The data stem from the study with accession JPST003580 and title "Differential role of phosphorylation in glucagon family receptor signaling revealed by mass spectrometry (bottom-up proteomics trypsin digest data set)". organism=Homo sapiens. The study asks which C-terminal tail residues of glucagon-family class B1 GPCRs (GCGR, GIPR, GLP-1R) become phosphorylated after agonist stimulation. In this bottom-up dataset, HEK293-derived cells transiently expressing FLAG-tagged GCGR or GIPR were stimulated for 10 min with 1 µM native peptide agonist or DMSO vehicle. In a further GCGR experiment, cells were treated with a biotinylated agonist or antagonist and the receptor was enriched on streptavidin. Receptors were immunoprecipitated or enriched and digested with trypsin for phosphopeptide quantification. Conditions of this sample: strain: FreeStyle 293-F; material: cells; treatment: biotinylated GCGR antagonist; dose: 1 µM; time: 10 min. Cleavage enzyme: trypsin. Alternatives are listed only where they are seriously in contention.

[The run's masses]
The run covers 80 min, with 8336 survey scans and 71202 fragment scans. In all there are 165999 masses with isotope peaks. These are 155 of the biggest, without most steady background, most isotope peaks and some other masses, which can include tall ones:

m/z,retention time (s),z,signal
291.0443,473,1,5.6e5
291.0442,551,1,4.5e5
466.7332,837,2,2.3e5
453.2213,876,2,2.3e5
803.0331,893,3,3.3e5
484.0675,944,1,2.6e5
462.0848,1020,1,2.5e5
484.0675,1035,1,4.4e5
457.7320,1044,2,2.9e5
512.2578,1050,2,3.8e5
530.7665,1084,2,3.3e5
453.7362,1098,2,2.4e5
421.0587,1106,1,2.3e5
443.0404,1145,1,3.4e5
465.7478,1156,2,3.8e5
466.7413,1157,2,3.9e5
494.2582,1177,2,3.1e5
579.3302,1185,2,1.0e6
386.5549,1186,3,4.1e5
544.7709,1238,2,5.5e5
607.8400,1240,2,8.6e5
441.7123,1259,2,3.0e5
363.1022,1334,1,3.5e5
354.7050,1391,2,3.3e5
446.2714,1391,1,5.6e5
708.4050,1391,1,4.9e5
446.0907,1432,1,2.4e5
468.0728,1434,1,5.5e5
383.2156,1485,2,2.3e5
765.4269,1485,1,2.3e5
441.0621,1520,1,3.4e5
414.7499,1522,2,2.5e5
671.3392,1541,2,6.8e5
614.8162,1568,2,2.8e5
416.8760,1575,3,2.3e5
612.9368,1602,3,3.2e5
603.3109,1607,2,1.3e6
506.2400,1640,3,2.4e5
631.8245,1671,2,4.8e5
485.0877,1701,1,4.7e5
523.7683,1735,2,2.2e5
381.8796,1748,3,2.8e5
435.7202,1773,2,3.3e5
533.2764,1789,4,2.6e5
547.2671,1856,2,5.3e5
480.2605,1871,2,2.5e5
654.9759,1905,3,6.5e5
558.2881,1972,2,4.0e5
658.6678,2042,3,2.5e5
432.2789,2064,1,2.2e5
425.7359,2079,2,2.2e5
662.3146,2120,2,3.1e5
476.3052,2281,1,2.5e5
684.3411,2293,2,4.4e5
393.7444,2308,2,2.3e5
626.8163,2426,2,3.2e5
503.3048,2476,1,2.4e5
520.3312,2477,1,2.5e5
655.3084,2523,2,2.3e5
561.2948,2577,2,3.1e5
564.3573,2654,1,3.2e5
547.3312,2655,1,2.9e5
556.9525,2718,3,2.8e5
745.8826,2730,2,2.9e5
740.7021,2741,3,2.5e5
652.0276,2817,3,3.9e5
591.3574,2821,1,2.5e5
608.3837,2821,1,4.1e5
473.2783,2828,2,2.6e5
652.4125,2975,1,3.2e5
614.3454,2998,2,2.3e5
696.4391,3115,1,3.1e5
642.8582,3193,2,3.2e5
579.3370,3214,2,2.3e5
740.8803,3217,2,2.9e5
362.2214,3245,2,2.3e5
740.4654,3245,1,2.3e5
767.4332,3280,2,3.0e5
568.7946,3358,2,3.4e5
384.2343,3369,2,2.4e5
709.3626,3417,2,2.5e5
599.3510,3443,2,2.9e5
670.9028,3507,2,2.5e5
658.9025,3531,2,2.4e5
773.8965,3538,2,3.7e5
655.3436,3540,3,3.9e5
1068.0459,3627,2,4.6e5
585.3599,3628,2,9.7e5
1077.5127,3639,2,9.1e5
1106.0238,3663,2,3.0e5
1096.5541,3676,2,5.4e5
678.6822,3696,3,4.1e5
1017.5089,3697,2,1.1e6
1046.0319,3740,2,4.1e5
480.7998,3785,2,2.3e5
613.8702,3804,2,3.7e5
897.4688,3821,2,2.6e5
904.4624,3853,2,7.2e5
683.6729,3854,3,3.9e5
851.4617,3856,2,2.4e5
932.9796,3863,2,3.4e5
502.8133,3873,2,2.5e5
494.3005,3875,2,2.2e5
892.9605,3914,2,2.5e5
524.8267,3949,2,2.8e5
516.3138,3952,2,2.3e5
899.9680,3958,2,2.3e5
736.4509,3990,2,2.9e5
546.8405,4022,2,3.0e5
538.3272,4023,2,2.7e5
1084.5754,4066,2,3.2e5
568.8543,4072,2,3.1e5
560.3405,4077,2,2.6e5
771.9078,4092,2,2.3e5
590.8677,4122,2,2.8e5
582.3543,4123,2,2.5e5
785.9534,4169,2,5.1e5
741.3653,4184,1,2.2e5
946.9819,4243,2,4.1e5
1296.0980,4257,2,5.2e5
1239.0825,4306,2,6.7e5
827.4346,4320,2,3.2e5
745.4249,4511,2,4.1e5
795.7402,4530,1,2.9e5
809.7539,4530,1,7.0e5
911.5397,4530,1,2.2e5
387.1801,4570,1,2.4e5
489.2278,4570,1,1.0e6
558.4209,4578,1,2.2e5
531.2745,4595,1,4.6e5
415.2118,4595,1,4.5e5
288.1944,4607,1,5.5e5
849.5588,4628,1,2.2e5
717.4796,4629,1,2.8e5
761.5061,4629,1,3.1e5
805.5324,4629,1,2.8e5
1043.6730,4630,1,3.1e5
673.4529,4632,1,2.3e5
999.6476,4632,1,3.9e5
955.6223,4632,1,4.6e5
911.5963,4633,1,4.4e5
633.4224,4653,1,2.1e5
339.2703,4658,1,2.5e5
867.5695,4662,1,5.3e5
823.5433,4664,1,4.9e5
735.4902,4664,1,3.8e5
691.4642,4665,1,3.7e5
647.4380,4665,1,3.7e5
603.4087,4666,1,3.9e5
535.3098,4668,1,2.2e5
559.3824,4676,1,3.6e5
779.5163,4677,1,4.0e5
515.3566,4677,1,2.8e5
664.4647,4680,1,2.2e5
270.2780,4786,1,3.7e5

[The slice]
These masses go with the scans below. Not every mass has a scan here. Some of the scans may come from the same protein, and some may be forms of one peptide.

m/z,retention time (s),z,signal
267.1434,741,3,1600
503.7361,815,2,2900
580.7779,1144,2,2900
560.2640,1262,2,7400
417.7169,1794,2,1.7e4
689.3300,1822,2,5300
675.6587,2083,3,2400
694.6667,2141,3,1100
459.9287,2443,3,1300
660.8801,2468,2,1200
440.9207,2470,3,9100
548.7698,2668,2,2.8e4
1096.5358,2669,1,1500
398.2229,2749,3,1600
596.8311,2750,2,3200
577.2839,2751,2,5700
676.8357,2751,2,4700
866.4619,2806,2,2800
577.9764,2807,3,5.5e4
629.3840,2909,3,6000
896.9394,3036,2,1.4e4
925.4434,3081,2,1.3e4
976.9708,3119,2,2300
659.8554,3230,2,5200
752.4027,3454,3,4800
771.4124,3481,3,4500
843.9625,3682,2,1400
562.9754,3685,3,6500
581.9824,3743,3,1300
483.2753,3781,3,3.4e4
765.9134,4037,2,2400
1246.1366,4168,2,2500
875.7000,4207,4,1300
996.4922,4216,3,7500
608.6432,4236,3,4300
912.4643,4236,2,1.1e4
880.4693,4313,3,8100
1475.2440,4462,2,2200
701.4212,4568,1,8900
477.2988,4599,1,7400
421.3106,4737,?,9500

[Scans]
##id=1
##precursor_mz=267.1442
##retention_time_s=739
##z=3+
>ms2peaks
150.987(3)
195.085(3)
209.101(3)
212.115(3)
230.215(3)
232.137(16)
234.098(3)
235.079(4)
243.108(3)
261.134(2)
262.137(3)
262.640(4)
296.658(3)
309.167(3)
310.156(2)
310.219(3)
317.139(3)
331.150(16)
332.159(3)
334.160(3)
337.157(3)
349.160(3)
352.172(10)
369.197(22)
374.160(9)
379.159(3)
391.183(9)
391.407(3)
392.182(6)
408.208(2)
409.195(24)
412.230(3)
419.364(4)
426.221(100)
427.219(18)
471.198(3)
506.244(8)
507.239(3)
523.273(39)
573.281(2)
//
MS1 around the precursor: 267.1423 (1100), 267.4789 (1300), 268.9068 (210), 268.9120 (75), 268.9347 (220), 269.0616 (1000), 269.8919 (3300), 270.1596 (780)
Rank 1: IYPGHGR
Conf.: firm, 98%
Identified fragments:
int. GH 195.085
y2+ 232.137
y5++ 262.137
int. PGHG 349.160
y3-NH3+ 352.172
y3+ 369.197
y4-H2O+ 408.208
y4-NH3+ 409.195
y4+ 426.221
y5-NH3+ 506.244
y5+ 523.273

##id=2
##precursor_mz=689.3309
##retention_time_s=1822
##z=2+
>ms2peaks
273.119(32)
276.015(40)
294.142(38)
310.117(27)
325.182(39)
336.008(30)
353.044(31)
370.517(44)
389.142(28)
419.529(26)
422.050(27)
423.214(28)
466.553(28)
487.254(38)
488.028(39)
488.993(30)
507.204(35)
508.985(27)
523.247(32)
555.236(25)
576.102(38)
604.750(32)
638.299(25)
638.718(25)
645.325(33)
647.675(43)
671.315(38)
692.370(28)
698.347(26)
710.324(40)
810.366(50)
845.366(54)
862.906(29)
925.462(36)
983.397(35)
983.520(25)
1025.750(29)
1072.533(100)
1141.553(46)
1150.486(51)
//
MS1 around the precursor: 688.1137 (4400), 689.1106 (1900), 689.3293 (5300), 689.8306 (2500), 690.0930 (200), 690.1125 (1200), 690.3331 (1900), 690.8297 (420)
Rank 1: VKPAPDETSFSEA
Conf.: fair, 80%
Other contenders: something else (speculative, 20%)
Identified fragments:
b9+ 925.462
b10+ 1072.533
b11-H2O+ 1141.553
y11+ 1150.486

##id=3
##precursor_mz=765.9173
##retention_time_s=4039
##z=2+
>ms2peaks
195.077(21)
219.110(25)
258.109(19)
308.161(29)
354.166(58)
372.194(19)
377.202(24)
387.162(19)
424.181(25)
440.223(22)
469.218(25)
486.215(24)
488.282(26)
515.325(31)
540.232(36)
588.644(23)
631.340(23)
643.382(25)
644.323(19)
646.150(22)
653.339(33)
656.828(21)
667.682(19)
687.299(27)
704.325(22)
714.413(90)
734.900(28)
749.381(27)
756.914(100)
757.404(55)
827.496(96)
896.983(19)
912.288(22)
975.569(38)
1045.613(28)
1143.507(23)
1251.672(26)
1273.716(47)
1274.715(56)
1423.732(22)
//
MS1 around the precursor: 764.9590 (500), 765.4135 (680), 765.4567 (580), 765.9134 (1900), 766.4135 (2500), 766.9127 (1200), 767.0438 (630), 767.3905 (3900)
Rank 1: QELDAFLAQALSPK
Conf.: good, 90%
Identified fragments:
b2+ 258.109
b3-NH3+ 354.166
b4+ 486.215
y5+ 515.325
b5-NH3+ 540.232
y6+ 643.382
b6-NH3+ 687.299
b6+ 704.325
y7+ 714.413
precursor-H2O++ 756.914
precursor-NH3++ 757.404
y8+ 827.496
y10+ 1045.613
y12+ 1273.716
y12+ iso1 1274.715

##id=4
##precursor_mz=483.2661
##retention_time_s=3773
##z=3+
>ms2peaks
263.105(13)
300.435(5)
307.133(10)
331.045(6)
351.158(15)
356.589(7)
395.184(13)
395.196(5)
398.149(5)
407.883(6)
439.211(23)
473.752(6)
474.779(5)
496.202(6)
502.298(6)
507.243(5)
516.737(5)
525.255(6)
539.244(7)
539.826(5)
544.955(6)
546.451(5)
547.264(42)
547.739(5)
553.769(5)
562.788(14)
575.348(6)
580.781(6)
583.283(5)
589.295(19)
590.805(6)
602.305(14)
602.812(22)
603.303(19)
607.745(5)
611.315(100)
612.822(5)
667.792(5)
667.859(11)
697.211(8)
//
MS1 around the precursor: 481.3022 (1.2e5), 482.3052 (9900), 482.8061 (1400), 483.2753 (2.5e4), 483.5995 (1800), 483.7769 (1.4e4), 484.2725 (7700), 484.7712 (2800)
Rank 1: ILPTLEAVAALGNK + a calcium ion in place of two protons (+37.947 Da) (site open)
Conf.: speculative, 30%
Other contenders: something else (fair, 70%)
Identified fragments:
y5+ 502.298
y11-H2O++ 553.769
y11++ 562.788
y12-H2O++ 602.305
y12++ 611.315
y13++ 667.859

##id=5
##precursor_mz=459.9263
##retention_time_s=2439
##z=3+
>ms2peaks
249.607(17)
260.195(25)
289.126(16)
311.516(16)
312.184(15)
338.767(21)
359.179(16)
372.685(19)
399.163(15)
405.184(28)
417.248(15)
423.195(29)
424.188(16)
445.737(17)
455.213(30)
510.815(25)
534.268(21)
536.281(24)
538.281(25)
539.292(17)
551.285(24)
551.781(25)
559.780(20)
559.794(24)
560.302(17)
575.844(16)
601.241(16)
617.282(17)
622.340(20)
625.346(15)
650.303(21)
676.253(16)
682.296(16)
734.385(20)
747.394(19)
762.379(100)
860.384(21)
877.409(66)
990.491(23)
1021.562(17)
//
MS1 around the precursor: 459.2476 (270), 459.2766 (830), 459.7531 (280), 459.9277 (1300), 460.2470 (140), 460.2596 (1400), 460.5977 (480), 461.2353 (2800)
Rank 1: no peptide assigned

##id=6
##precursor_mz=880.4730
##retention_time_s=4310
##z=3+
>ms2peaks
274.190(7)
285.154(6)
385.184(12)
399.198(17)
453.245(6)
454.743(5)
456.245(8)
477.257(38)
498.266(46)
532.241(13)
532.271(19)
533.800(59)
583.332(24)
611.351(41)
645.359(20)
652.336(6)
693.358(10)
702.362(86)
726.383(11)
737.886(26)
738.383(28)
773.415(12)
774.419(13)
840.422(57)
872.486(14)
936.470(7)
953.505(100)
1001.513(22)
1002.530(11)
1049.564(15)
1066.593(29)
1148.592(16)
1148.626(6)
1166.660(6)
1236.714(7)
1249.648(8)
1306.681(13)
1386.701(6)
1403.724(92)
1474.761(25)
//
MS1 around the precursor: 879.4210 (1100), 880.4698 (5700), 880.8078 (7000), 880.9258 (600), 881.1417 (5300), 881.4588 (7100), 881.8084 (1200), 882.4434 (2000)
Rank 1: [+57.0215]-INNVIDNLIVAPGTFEVQIEEVR
Conf.: fair, 65%
Other contenders: something else (speculative, 35%)
Identified fragments:
y2+ 274.190
b2+ 285.154
b3+ 399.198
int. IDNL 456.245
b4+ 498.266
int. PGTFE 532.241
y4+ 532.271
b5+ 611.351
y5+ 645.359
y12-H2O++ 693.358
y12++ 702.362
b6+ 726.383
y13++ 737.886
y13++ iso1 738.383
y6+ 773.415
b7+ 840.422
y7+ 872.486
b8-NH3+ 936.470
b8+ 953.505
y8+ 1001.513
b9-NH3+ 1049.564
b9+ 1066.593
y9+ 1148.592
b10-NH3+ 1148.626
b11+ 1236.714
y10+ 1249.648
y11+ 1306.681
y12-NH3+ 1386.701
y12+ 1403.724
y13+ 1474.761

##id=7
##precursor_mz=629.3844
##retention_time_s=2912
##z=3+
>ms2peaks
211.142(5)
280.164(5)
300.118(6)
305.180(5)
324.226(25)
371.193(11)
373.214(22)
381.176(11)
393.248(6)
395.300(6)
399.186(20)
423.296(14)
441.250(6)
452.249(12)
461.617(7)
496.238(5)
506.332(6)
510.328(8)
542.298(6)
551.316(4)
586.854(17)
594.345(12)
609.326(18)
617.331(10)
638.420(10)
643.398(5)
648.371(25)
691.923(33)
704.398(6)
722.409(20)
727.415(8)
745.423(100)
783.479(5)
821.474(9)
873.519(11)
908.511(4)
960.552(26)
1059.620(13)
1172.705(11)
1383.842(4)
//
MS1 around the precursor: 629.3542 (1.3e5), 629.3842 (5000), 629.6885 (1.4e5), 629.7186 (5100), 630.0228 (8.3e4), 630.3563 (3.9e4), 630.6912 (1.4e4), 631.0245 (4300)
Rank 1: IIKENKVVLIVGETGSGK isolated at M+2
Conf.: tentative, 60%
Other contenders: PPRPLEGRIARLIQNR (speculative, 15%); something else (speculative, 25%)
Identified fragments (first sequence):
b9-H2O++ 510.328
y10+ 960.552
y11+ 1059.620

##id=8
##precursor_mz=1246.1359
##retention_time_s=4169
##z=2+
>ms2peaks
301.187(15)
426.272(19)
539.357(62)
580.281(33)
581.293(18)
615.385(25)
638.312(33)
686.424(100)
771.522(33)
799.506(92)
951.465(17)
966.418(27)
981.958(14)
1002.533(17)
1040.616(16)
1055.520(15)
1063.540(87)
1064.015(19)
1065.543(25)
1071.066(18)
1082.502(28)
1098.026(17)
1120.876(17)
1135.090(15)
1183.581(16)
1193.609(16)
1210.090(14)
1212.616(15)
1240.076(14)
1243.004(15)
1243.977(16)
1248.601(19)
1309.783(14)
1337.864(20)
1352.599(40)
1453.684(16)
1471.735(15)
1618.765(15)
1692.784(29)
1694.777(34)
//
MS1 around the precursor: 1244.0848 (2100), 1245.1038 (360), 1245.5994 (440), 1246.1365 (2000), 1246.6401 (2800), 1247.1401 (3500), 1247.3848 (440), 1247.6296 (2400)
Rank 1: ILAAGLFLPGSVGITDPC[+57.0215]ESGNFR
Conf.: good, 90%
Identified fragments:
b5+ 426.272
b6+ 539.357
y5+ 580.281
b7+ 686.424
b8+ 799.506
y8+ 966.418
b11+ 1040.616
b14+ 1309.783
y12+ 1352.599
y16+ 1692.784

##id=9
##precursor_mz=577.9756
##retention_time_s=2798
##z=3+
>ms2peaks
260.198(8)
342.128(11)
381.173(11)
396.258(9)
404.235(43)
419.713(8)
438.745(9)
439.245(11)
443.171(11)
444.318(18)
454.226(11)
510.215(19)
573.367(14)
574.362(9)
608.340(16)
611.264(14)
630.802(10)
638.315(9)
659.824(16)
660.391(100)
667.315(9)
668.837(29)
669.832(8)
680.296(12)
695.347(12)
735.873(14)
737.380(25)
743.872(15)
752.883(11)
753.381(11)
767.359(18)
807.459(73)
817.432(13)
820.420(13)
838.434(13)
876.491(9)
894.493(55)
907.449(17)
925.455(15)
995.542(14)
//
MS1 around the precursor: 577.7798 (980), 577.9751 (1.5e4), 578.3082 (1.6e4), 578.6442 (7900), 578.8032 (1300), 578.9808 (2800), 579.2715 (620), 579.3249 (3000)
Rank 1: VKPAPDETSFSEALLK
Conf.: firm, 99%
Identified fragments:
y2+ 260.198
int. PDE 342.128
b4+ 396.258
y7++ 404.235
b8++ 419.713
y8-H2O++ 438.745
y8-NH3++ 439.245
y4+ 444.318
b9-H2O++ 454.226
y5+ 573.367
b6+ 608.340
int. PAPDET 611.264
y12-H2O++ 659.824
y6+ 660.391
y12++ 668.837
y13-H2O++ 695.347
b7+ 737.380
y14-H2O++ 743.872
y14++ 752.883
y14++ iso1 753.381
y7+ 807.459
b8-H2O+ 820.420
b8+ 838.434
y8-H2O+ 876.491
y8+ 894.493
b9-H2O+ 907.449
b9+ 925.455
y9+ 995.542

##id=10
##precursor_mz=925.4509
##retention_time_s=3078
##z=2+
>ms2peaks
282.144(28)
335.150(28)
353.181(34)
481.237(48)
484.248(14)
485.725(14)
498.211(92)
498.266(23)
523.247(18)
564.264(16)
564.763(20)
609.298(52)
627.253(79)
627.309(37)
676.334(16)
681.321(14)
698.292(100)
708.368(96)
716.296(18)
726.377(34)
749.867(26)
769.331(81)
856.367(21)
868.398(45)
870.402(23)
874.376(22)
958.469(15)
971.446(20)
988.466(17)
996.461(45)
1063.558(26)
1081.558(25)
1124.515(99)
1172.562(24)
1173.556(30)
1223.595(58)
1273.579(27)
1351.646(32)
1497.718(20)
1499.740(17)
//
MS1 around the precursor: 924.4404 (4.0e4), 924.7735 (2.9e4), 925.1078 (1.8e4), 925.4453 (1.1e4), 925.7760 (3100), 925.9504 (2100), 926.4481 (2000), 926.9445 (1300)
Rank 1: E[+57.0215]LAQQVQQVAAEYC[+57.0215]R
Conf.: speculative, 30%
Other contenders: [+57.0215]-ELAQQVQQVAAEYC[+57.0215]R (speculative, 20%); something else (tentative, 50%)
Identified fragments (first sequence):
b2-H2O+ 282.144
y2+ 335.150
b3-H2O+ 353.181
b4-H2O+ 481.237
int. QQVQ 484.248
y3+ 498.211
b5-H2O+ 609.298
y4+ 627.253
b5+ 627.309
y11++ 676.334
y5+ 698.292
b6-H2O+ 708.368
b6+ 726.377
y6+ 769.331
y7+ 868.398
y8+ 996.461
b9-H2O+ 1063.558
b9+ 1081.558
y9+ 1124.515
y10+ 1223.595
y11+ 1351.646
b13-H2O+ 1497.718

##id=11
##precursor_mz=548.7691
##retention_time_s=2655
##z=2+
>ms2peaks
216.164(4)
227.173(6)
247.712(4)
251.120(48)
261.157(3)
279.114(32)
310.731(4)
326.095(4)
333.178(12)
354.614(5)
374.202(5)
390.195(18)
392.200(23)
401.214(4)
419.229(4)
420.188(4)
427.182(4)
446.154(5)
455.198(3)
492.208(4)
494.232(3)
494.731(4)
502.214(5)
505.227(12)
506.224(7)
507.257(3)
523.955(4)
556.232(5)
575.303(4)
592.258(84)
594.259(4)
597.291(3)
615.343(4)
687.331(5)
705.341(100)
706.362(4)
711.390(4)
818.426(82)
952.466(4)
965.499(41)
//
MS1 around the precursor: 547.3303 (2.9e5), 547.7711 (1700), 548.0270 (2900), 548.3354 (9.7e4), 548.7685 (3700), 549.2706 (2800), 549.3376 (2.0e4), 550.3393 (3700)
Rank 1: MFILSDGEGK
Conf.: firm, 99%
Identified fragments:
int. IL 227.173
a2+ 251.120
b2+ 279.114
y3+ 333.178
y4+ 390.195
b3+ 392.200
y5+ 505.227
y6+ 592.258
y7-H2O+ 687.331
y7+ 705.341
y8+ 818.426
y9+ 965.499

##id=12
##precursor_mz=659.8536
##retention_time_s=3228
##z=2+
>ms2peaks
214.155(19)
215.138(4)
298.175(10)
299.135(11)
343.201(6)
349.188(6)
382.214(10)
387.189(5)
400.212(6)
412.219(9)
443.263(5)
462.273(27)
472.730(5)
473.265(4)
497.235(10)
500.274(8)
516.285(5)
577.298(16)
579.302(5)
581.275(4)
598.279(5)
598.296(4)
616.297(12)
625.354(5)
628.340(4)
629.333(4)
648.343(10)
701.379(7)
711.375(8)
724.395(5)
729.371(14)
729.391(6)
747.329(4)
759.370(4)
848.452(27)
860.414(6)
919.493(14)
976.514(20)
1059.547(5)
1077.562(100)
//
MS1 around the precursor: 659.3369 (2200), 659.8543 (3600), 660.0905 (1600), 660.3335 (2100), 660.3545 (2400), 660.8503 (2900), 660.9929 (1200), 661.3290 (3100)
Rank 1: [+57.0215]-AITGASLADIMAK
Conf.: fair, 70%
Other contenders: something else (speculative, 30%)
Identified fragments:
a2+ 214.155
int. IT 215.138
b3+ 343.201
y3+ 349.188
b4-H2O+ 382.214
int. SLAD 387.189
b4+ 400.212
y4+ 462.273
y5+ 577.298
y6+ 648.343
b8-H2O+ 724.395
y8+ 848.452
y9+ 919.493
y10+ 976.514
y11-H2O+ 1059.547
y11+ 1077.562

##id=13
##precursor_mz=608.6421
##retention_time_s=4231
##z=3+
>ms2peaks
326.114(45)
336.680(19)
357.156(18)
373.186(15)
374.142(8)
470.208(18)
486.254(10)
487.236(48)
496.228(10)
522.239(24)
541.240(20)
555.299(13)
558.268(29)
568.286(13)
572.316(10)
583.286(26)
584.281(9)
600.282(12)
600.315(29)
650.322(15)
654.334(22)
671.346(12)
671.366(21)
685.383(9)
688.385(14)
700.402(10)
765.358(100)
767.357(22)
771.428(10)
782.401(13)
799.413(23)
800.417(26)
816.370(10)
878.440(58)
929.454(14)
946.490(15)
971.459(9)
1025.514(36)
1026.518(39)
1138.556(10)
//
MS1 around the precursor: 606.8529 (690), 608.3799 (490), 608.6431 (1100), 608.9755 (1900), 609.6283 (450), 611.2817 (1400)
Rank 1: INAGMLAQFIDKPVC[+57.0215]F
Conf.: firm, 99%
Identified fragments:
y2+ 326.114
int. PVC[+57.0215] 357.156
int. AGML 373.186
b5-NH3+ 470.208
b5+ 487.236
y4+ 522.239
y9-H2O++ 568.286
b6-NH3+ 583.286
b6+ 600.315
y5+ 650.322
b7-NH3+ 654.334
b7+ 671.346
y6+ 765.358
b8-NH3+ 782.401
b8+ 799.413
y7+ 878.440
b9-NH3+ 929.454
b9+ 946.490
y8+ 1025.514
y8+ iso1 1026.518

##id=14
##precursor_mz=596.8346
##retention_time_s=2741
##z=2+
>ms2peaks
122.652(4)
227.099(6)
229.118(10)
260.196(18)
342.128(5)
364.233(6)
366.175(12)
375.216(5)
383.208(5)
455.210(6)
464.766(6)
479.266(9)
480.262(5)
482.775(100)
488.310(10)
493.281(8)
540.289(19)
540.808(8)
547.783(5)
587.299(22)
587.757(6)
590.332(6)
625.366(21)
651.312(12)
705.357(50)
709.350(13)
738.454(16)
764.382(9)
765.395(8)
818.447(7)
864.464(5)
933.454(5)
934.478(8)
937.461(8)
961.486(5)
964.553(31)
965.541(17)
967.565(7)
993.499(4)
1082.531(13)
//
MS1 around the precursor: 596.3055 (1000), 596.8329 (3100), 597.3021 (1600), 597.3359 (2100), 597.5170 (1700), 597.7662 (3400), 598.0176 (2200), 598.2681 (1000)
Rank 1: LDPELHLDIK
Conf.: firm, 99%
Identified fragments:
b2+ 229.118
y2+ 260.196
int. DPE 342.128
int. LHL 364.233
int. HLD 366.175
b4+ 455.210
y8++ 482.775
y4+ 488.310
y9++ 540.289
int. PELHL 590.332
y5+ 625.366
b6+ 705.357
y6+ 738.454
b7+ 818.447
b8+ 933.454
y8+ 964.553

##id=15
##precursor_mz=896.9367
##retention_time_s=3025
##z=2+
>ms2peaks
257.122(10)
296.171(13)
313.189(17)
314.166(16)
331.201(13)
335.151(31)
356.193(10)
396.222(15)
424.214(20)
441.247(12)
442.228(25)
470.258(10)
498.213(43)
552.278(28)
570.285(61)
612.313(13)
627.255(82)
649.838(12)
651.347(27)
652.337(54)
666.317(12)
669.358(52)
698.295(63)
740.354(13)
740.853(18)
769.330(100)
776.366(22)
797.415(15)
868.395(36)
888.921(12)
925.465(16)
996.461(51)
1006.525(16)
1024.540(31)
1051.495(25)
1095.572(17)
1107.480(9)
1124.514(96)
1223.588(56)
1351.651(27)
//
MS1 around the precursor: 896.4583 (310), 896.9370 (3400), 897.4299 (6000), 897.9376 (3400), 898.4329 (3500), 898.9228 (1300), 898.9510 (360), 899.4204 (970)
Rank 1: ELAQQVQQVAAEYC[+57.0215]R
Conf.: firm, 99%
Identified fragments:
int. QQ 257.122
int. LAQ 313.189
b3+ 314.166
y2+ 335.151
int. QQV 356.193
b4-H2O+ 424.214
int. LAQQ 441.247
b4+ 442.228
y3+ 498.213
b5-H2O+ 552.278
b5+ 570.285
y4+ 627.255
b6-H2O+ 651.347
b6-NH3+ 652.337
b6+ 669.358
y5+ 698.295
y12++ 740.354
y12++ iso1 740.853
y6+ 769.330
b7+ 797.415
y7+ 868.395
b8+ 925.465
y8+ 996.461
b9-H2O+ 1006.525
b9+ 1024.540
b10+ 1095.572
y9-NH3+ 1107.480
y9+ 1124.514
y10+ 1223.588
y11+ 1351.651

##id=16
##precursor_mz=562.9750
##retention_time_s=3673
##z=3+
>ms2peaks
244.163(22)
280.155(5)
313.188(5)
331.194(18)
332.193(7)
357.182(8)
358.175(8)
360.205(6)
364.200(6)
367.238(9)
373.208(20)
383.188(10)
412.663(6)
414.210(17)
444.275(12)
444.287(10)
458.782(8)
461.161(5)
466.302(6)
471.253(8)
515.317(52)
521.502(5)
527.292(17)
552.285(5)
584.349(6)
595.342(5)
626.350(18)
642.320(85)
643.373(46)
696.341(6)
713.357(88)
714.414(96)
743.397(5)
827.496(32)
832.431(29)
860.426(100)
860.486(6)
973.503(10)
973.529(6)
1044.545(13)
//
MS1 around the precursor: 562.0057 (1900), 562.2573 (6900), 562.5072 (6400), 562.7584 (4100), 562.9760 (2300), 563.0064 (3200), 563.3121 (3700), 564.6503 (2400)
Relative to scan 3, the neutral mass is about 156.08 Da heavier. Shared peaks include that scan's y5+, y6+, y7+ and y8+. Shifted by that mass: that scan's b6+ to 860.426 (b7+ here).
Rank 1: RQELDAFLAQALSPK
Conf.: firm, 99%
Identified fragments:
y2+ 244.163
y3-H2O+ 313.188
y3+ 331.194
b6++ 357.182
b3+ 414.210
y4+ 444.287
y5+ 515.317
b4+ 527.292
y6-NH3+ 626.350
b5+ 642.320
y6+ 643.373
b6+ 713.357
y7+ 714.414
y8+ 827.496
a7+ 832.431
b7+ 860.426
b8+ 973.503
b9+ 1044.545

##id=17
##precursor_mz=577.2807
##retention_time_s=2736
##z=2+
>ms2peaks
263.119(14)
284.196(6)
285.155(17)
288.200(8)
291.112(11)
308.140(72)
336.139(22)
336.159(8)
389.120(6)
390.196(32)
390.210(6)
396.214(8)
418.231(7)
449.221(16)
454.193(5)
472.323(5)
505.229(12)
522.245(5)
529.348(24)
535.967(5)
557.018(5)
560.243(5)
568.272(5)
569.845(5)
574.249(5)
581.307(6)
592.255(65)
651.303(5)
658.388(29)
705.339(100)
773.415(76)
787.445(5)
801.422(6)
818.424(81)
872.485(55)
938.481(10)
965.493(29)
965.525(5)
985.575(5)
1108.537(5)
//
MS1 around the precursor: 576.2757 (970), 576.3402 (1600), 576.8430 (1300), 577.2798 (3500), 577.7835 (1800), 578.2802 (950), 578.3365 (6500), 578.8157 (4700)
Against scan 11, this peptide measures about 57.02 Da heavier. The peaks in common include scan 11's y4+, y5+, y6+, y7+, y8+ and y9+. Moved by the same mass: that scan's b2+ to 336.139, b3+ to 449.221.
Rank 1: [+57.0215]-MFILSDGEGK
Conf.: fair, 80%
Other contenders: M[+57.0215]FILSDGEGK (speculative, 10%)
Identified fragments (first sequence):
a2+ 308.140
b2+ 336.139
y4+ 390.196
b3+ 449.221
y5+ 505.229
precursor-H2O++ 568.272
y6-H2O+ 574.249
y6+ 592.255
y7+ 705.339
y8+ 818.424
y9+ 965.493

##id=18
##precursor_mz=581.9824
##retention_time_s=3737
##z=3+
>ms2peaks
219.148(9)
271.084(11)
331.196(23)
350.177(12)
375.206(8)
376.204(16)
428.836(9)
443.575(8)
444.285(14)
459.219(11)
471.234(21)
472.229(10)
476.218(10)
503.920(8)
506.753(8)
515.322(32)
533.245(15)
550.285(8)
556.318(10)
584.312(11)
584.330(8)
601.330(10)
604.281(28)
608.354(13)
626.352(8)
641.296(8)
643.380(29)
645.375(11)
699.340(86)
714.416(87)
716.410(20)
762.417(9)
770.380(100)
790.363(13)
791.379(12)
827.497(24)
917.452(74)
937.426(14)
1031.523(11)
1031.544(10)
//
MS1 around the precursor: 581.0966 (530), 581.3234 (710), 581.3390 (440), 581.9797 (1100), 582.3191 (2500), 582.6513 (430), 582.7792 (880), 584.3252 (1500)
Against scan 16, this peptide measures about 57.02 Da heavier. The peaks in common include that scan's y3+, y4+, y5+, y6+, y7+ and y8+. Shifted by that mass: scan 16's b3+ to 471.234, b4+ to 584.312, b5+ to 699.340, b6+ to 770.380, b7+ to 917.452.
Rank 1: [+57.0215]-RQELDAFLAQALSPK
Conf.: fair, 65%
Other contenders: something else (speculative, 35%)
Identified fragments:
y3+ 331.196
b5++ 350.177
y4+ 444.285
b7++ 459.219
b3+ 471.234
y5+ 515.322
a4+ 556.318
b4+ 584.312
y6-NH3+ 626.352
y6+ 643.380
b5+ 699.340
y7+ 714.416
b6+ 770.380
y8+ 827.497
b7+ 917.452

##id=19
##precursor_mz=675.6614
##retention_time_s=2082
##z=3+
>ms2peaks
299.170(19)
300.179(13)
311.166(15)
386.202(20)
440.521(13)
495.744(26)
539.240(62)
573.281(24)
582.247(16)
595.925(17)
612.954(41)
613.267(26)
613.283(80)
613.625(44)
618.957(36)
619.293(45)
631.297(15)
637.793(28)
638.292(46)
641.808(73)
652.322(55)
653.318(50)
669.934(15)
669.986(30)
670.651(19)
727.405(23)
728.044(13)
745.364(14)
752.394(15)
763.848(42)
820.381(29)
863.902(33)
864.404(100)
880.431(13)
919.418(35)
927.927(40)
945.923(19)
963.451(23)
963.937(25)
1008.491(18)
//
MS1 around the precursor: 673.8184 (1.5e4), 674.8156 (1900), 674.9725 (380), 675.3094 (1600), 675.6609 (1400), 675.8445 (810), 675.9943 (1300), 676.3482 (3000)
Rank 1: VAQSIEDHHQEVIGFC[+57.0215]R
Conf.: firm, 99%
Identified fragments:
b3+ 299.170
b4+ 386.202
y8-H2O++ 495.744
y4+ 539.240
b10++ 573.281
y15+++ 618.957
y15+++ iso1 619.293
b11++ 637.793
y10++ 641.808
y5+ 652.322
precursor-NH3+++ 669.986
y12++ 763.848
y13++ 820.381
y14++ 863.902
b8+ 880.431
y15-NH3++ 919.418
y15++ 927.927
y16++ 963.451
y8+ 1008.491

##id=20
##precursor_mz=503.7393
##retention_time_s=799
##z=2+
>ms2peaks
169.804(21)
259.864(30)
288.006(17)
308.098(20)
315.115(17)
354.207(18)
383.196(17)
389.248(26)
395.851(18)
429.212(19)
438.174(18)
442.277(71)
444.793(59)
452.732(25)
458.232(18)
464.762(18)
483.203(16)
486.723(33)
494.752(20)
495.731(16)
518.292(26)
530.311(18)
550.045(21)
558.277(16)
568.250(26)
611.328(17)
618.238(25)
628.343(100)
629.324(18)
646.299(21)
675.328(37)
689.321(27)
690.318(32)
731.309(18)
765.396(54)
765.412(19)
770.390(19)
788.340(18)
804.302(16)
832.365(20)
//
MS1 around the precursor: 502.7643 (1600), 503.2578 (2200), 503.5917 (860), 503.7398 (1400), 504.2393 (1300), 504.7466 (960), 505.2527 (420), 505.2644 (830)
Rank 1: RC[+57.0215]D[+57.0215]ELTR
Conf.: speculative, 15%
Other contenders: [+57.0215]-RC[+57.0215]DELTR (speculative, 15%); something else (fair, 70%)
Identified fragments (first sequence):
y3+ 389.248
y4+ 518.292
b4+ 618.238
b5+ 731.309
b6+ 832.365

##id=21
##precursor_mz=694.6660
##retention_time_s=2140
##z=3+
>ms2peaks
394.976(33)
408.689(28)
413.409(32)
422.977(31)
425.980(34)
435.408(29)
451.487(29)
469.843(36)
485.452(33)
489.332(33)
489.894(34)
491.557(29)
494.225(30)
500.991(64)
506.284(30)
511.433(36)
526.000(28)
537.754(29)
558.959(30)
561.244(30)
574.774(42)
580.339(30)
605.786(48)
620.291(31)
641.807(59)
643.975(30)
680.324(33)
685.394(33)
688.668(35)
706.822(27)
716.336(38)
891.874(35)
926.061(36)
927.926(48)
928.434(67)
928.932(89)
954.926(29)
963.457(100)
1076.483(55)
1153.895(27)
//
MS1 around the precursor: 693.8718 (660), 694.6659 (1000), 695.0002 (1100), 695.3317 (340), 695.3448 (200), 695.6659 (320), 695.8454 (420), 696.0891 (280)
Rank 1: [+57.0215]-VAQSIEDHHQEVIGFC[+57.0215]R
Conf.: speculative, 35%
Other contenders: something else (fair, 65%)
Identified fragments:
b9++ 537.754
y10++ 641.807
precursor-H2O+++ 688.668
b12-H2O++ 706.822
y15++ 927.926
y15++ iso1 928.434
y15++ iso2 928.932
y16-NH3++ 954.926
y16++ 963.457

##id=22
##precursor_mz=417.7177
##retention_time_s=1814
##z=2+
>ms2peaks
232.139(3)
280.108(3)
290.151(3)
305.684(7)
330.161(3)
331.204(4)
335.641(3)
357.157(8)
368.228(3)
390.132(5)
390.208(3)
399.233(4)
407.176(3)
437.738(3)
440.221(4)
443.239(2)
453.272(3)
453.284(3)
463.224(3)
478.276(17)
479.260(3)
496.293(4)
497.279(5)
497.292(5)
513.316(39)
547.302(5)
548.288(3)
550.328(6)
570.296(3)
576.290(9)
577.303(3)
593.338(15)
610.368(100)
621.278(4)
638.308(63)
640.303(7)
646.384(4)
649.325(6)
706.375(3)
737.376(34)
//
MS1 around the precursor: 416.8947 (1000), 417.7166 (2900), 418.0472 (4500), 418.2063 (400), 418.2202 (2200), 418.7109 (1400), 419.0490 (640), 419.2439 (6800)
Rank 1: PVC[+57.0215]FVGR
Conf.: firm, 99%
Identified fragments:
y2+ 232.139
y3+ 331.204
b3+ 357.157
int. VC[+57.0215]F 407.176
y4+ 478.276
y5-NH3+ 621.278
y5+ 638.308
y6+ 737.376

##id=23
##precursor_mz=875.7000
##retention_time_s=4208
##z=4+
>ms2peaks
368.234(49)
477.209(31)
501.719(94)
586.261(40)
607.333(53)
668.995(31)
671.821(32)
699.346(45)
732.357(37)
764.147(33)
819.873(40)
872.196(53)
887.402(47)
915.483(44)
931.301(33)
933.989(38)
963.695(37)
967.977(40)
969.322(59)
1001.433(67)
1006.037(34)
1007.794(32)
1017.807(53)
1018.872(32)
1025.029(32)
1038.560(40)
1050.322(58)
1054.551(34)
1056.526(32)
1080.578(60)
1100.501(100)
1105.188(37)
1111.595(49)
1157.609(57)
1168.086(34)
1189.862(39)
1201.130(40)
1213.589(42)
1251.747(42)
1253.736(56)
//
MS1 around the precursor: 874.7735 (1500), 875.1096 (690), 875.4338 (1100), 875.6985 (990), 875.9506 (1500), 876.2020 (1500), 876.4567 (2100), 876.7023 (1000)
Rank 1: [+57.0215]-DYIHINIGALELSANHNILQIVDVC[+57.0215]HDVEK
Conf.: speculative, 25%
Other contenders: DYIH[+57.0215]INIGALELSANHNILQIVDVC[+57.0215]HDVEK (speculative, 10%); something else (fair, 65%)
Identified fragments (first sequence):
b4+ 586.261
b5+ 699.346
y8+ 1001.433
y9+ 1100.501
y10+ 1213.589

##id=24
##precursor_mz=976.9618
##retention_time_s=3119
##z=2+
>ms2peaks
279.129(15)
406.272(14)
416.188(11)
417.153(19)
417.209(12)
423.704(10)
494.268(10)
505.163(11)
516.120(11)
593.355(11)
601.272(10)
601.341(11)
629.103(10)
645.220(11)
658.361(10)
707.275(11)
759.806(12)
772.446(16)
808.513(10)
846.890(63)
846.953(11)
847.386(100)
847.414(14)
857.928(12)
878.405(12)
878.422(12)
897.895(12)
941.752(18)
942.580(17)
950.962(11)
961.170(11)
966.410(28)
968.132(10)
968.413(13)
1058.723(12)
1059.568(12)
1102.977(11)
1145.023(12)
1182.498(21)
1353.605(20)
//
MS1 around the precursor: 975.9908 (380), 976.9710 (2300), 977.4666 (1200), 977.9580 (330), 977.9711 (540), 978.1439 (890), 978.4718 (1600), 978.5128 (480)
Rank 1: FLPGSVGITDPC[+57.0215]ESGNFR
Conf.: good, 85%
Other contenders: something else (speculative, 15%)
Identified fragments:
b6+ 601.341
b7+ 658.361
y16++ 846.890
y16++ iso1 847.386
y8+ 966.410
y10+ 1182.498

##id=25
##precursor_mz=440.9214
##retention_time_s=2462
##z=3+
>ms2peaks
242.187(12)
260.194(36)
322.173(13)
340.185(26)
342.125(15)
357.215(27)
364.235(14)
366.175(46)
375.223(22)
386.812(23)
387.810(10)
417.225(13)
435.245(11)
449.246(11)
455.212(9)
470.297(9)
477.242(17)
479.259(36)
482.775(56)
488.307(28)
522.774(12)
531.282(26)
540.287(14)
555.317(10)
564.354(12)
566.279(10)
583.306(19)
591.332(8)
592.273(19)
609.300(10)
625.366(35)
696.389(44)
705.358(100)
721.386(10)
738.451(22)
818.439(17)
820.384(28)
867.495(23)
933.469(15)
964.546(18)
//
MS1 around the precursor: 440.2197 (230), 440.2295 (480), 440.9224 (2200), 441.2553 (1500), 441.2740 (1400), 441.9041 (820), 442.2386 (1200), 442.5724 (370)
Compared with scan 14, this peptide measures about 128.09 Da heavier. Shared peaks include scan 14's y2+, y4+, y5+, y6+, y8+, y8++ and y9++. Moved by the same mass: scan 14's b2+ to 357.215 (b3+ here), b4+ to 583.306 (b5+ here).
Rank 1: KLDPELHLDIK
Conf.: firm, 99%
Identified fragments:
b2+ 242.187
y2+ 260.194
b3-NH3+ 340.185
b3+ 357.215
int. LHL 364.235
int. HLD 366.175
y3+ 375.223
b7++ 417.225
precursor-NH3+++ 435.245
int. LDPE 455.212
y4-H2O+ 470.297
int. PELH 477.242
int. LHLD 479.259
y8++ 482.775
y4+ 488.307
b9-NH3++ 522.774
b9++ 531.282
y9++ 540.287
b5-NH3+ 566.279
b5+ 583.306
y5+ 625.366
b6+ 696.389
int. PELHLD 705.358
y6+ 738.451
y7+ 867.495
y8+ 964.546

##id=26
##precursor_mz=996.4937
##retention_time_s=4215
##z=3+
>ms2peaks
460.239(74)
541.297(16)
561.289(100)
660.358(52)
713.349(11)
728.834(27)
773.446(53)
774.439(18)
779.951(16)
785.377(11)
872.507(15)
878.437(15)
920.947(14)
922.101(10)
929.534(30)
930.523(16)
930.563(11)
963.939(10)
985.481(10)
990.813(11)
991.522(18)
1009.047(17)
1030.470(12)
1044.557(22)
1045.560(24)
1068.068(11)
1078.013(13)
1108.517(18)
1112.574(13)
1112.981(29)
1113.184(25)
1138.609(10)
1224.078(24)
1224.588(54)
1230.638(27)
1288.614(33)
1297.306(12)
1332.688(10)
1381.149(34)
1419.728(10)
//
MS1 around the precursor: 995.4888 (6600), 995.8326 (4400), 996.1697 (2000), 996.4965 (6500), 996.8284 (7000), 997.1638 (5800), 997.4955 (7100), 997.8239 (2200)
Rank 1: ILGQEGDASYLASEISTWDGVIVTPSEK, carrying a sodium ion in place of a proton (+21.982 Da) at an undetermined site
Conf.: tentative, 40%
Other contenders: something else (tentative, 60%)
Identified fragments:
y4+ 460.239
b5+ 541.297
y5+ 561.289
y6+ 660.358
b7+ 713.349
y7+ 773.446
y8+ 872.507
y17++ 920.947
y9+ 929.534
precursor-NH3+++ 990.813
y10+ 1044.557
y10+ iso1 1045.560
y23++ 1224.078
y23++ iso1 1224.588
y11+ 1230.638
y24++ 1288.614
y26++ 1381.149

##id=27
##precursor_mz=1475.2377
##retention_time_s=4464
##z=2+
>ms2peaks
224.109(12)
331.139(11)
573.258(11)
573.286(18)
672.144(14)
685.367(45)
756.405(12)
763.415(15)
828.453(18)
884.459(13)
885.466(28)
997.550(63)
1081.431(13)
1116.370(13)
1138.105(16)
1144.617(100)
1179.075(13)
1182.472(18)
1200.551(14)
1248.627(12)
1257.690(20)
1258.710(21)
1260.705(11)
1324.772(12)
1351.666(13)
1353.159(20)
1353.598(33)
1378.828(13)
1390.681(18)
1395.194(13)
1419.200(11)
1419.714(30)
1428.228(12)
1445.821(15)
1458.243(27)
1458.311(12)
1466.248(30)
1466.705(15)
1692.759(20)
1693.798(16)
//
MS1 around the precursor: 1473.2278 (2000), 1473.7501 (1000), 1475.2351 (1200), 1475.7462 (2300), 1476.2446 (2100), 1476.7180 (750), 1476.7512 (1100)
Rank 1: [+57.0215]-C[+57.0215]LQILAAGLFLPGSVGITDPC[+57.0215]ESGNFR
Conf.: tentative, 40%
Other contenders: something else (tentative, 60%)
Identified fragments:
b2+ 331.139
b5+ 685.367
b6+ 756.405
b8+ 884.459
b9+ 997.550
y9+ 1081.431
b10+ 1144.617
y10+ 1182.472
b11+ 1257.690
precursor-H2O++ 1466.248
precursor-NH3++ 1466.705
y16+ 1692.759

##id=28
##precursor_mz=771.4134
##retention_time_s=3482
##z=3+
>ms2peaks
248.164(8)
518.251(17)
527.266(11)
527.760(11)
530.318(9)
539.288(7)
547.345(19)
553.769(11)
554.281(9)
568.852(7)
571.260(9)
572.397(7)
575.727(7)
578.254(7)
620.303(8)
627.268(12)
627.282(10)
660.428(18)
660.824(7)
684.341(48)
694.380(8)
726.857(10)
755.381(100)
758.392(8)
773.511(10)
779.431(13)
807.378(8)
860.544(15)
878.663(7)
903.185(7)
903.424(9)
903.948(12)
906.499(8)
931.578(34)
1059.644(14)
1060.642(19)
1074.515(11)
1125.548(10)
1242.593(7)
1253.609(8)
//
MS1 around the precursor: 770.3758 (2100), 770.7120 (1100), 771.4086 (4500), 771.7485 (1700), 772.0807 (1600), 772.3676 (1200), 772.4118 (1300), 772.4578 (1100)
Rank 1: [+57.0215]-RNQDLAPNSAEQASILSLVTK
Conf.: fair, 65%
Other contenders: something else (speculative, 35%)
Identified fragments:
y2+ 248.164
b9-H2O++ 518.251
b9++ 527.266
y10++ 530.318
y5+ 547.345
b10-H2O++ 553.769
b4+ 571.260
y6+ 660.428
b5+ 684.341
b13++ 726.857
b6+ 755.381
y7+ 773.511
y15++ 779.431
y8+ 860.544
y9+ 931.578
y10+ 1059.644
y10+ iso1 1060.642
b11+ 1253.609

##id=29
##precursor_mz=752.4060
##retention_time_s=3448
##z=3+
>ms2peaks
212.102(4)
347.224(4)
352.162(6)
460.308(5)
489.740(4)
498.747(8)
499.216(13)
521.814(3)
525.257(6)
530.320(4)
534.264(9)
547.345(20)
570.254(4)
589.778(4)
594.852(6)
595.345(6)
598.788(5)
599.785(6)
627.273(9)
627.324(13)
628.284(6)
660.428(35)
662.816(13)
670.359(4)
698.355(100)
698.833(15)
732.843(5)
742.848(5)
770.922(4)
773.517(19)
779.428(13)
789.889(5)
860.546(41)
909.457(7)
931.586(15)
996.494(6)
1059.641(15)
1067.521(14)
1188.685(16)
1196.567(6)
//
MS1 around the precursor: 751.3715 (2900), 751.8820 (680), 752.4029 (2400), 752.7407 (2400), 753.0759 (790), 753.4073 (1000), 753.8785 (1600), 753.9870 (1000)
Rank 1: RNQDLAPNSAEQASILSLVTK
Conf.: firm, 99%
Identified fragments:
int. PN 212.102
y3+ 347.224
y4+ 460.308
b9-H2O++ 489.740
b9++ 498.747
int. PNSAE 499.216
y10-NH3++ 521.814
b10-H2O++ 525.257
y10++ 530.320
b10++ 534.264
y5+ 547.345
b11-H2O++ 589.778
y11++ 594.852
b11++ 598.788
int. PNSAEQ 627.273
b5+ 627.324
y6+ 660.428
b12++ 662.816
a6+ 670.359
b6+ 698.355
b14-H2O++ 732.843
y15-NH3++ 770.922
y7+ 773.517
y15++ 779.428
b15-NH3++ 789.889
y8+ 860.546
b8+ 909.457
y9+ 931.586
b9+ 996.494
y10+ 1059.641
b10+ 1067.521
y11+ 1188.685
b11+ 1196.567

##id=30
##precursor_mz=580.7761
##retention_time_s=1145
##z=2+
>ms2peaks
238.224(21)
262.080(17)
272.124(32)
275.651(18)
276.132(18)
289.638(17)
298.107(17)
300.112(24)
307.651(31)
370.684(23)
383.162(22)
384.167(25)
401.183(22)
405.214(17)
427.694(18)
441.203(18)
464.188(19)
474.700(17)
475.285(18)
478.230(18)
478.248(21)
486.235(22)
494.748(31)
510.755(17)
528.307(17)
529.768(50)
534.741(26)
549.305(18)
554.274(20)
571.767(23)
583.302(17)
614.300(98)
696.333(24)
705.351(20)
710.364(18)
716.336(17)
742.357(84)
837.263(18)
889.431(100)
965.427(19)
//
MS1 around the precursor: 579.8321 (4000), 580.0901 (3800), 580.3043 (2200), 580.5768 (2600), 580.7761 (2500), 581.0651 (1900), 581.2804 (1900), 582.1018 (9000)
Rank 1: [+57.0215]-DVFQHSQSR
Conf.: tentative, 60%
Other contenders: D[+57.0215]VFQHSQSR (speculative, 25%)
Identified fragments (first sequence):
b2+ 272.124
int. FQ 276.132
y5++ 307.651
b3-H2O+ 401.183
b7-H2O++ 441.203
y8-NH3++ 486.235
y8++ 494.748
precursor-H2O++ 571.767
y5+ 614.300
y6+ 742.357
y7+ 889.431

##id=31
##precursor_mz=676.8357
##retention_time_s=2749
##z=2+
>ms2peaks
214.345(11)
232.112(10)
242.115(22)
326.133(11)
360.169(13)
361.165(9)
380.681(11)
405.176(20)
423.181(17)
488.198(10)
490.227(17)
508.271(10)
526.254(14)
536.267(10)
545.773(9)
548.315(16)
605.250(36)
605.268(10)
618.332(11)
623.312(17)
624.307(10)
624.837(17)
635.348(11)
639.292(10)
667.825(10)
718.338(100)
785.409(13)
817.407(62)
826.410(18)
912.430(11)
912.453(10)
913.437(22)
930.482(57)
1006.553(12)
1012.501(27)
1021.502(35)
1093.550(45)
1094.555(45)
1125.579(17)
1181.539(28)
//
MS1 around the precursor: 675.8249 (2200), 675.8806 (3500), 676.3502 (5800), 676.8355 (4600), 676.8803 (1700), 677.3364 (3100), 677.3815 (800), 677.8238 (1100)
Rank 1: [+57.0215]-TTYLVLDEADR
Conf.: fair, 65%
Other contenders: something else (speculative, 35%)
Identified fragments:
b2-H2O+ 242.115
b3-H2O+ 405.176
b3+ 423.181
y4+ 490.227
b4+ 536.267
y5+ 605.250
b5+ 635.348
precursor-H2O++ 667.825
y6+ 718.338
y7+ 817.407
y8+ 930.482
y9+ 1093.550
y9+ iso1 1094.555

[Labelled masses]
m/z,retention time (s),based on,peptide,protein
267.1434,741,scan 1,IYPGHGR,RPL24
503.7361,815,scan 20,RC[+57.0215]D[+57.0215]ELTR (only a guess),"DDX5, if the peptide is right"
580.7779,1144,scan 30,[+57.0215]-DVFQHSQSR (site uncertain),FAM120A
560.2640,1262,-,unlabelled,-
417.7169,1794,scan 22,PVC[+57.0215]FVGR,RPA3
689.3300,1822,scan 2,VKPAPDETSFSEA (uncertain),"ILF2, if the peptide is right"
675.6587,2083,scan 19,VAQSIEDHHQEVIGFC[+57.0215]R,FAM120A
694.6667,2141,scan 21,[+57.0215]-VAQSIEDHHQEVIGFC[+57.0215]R (only a guess),"FAM120A, if the peptide is right"
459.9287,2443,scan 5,unlabelled,-
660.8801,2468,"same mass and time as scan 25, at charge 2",KLDPELHLDIK,ILF2
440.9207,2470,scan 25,KLDPELHLDIK,ILF2
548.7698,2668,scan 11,MFILSDGEGK,RPA3
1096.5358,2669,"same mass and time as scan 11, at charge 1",MFILSDGEGK,RPA3
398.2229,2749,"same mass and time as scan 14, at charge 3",LDPELHLDIK,ILF2
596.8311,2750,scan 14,LDPELHLDIK,ILF2
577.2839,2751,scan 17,[+57.0215]-MFILSDGEGK (site uncertain),RPA3
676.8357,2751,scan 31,[+57.0215]-TTYLVLDEADR (uncertain),"DDX5, if the peptide is right"
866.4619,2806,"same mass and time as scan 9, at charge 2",VKPAPDETSFSEALLK,ILF2
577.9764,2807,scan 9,VKPAPDETSFSEALLK,ILF2
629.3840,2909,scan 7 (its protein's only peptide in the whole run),IIKENKVVLIVGETGSGK isolated at M+2 (uncertain),"YTHDC2, if the peptide is right (rests on one peptide)"
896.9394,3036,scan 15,ELAQQVQQVAAEYC[+57.0215]R,DDX5
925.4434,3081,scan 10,E[+57.0215]LAQQVQQVAAEYC[+57.0215]R (only a guess),"DDX5, if the peptide is right"
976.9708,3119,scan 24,FLPGSVGITDPC[+57.0215]ESGNFR,ILF2
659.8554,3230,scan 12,[+57.0215]-AITGASLADIMAK (uncertain),"RPL24, if the peptide is right"
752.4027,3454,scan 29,RNQDLAPNSAEQASILSLVTK,ILF2
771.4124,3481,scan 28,[+57.0215]-RNQDLAPNSAEQASILSLVTK (uncertain),"ILF2, if the peptide is right"
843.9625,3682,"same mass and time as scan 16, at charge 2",RQELDAFLAQALSPK,FAM120A
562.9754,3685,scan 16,RQELDAFLAQALSPK,FAM120A
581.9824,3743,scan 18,[+57.0215]-RQELDAFLAQALSPK (uncertain),"FAM120A, if the peptide is right"
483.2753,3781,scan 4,ILPTLEAVAALGNK + a calcium ion in place of two protons (+37.947 Da) (site open) (only a guess),"ILF2, if the peptide is right"
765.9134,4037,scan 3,QELDAFLAQALSPK,FAM120A
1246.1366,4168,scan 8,ILAAGLFLPGSVGITDPC[+57.0215]ESGNFR,ILF2
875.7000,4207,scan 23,[+57.0215]-DYIHINIGALELSANHNILQIVDVC[+57.0215]HDVEK (only a guess),"DDX5, if the peptide is right"
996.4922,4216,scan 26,ILGQEGDASYLASEISTWDGVIVTPSEK with a sodium ion in place of a proton (+21.982 Da) (unlocalised) (only a guess),"ILF2, if the peptide is right"
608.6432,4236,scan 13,INAGMLAQFIDKPVC[+57.0215]F,RPA3
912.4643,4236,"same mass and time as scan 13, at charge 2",INAGMLAQFIDKPVC[+57.0215]F,RPA3
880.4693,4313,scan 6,[+57.0215]-INNVIDNLIVAPGTFEVQIEEVR (uncertain),"ILF2, if the peptide is right"
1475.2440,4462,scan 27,[+57.0215]-C[+57.0215]LQILAAGLFLPGSVGITDPC[+57.0215]ESGNFR (only a guess),"ILF2, if the peptide is right"
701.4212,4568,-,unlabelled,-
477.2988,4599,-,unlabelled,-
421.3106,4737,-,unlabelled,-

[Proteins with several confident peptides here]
- Scans 3, 16, 19 and 30: 4 peptides of Constitutive coactivator of PPAR-gamma-like protein 1 (FAM120A, Q9NZB2). These scans cover residues 159-175, 305-313 and 733-747 of its 1118 residues. Scans 18 and 21 may belong here too.
- Scans 8, 9, 14, 24, 25 and 29: 6 peptides of Interleukin enhancer-binding factor 2 (ILF2, Q12905). These scans cover residues 44-80, 186-196 and 274-297 of its 390 residues. Scans 2, 4, 6, 26, 27 and 28 may belong here too.
- Scans 11, 13, 17 and 22: 3 peptides of Replication protein A 14 kDa subunit (RPA3, P35244). These scans cover residues 12-30 and 40-49 of its 121 residues.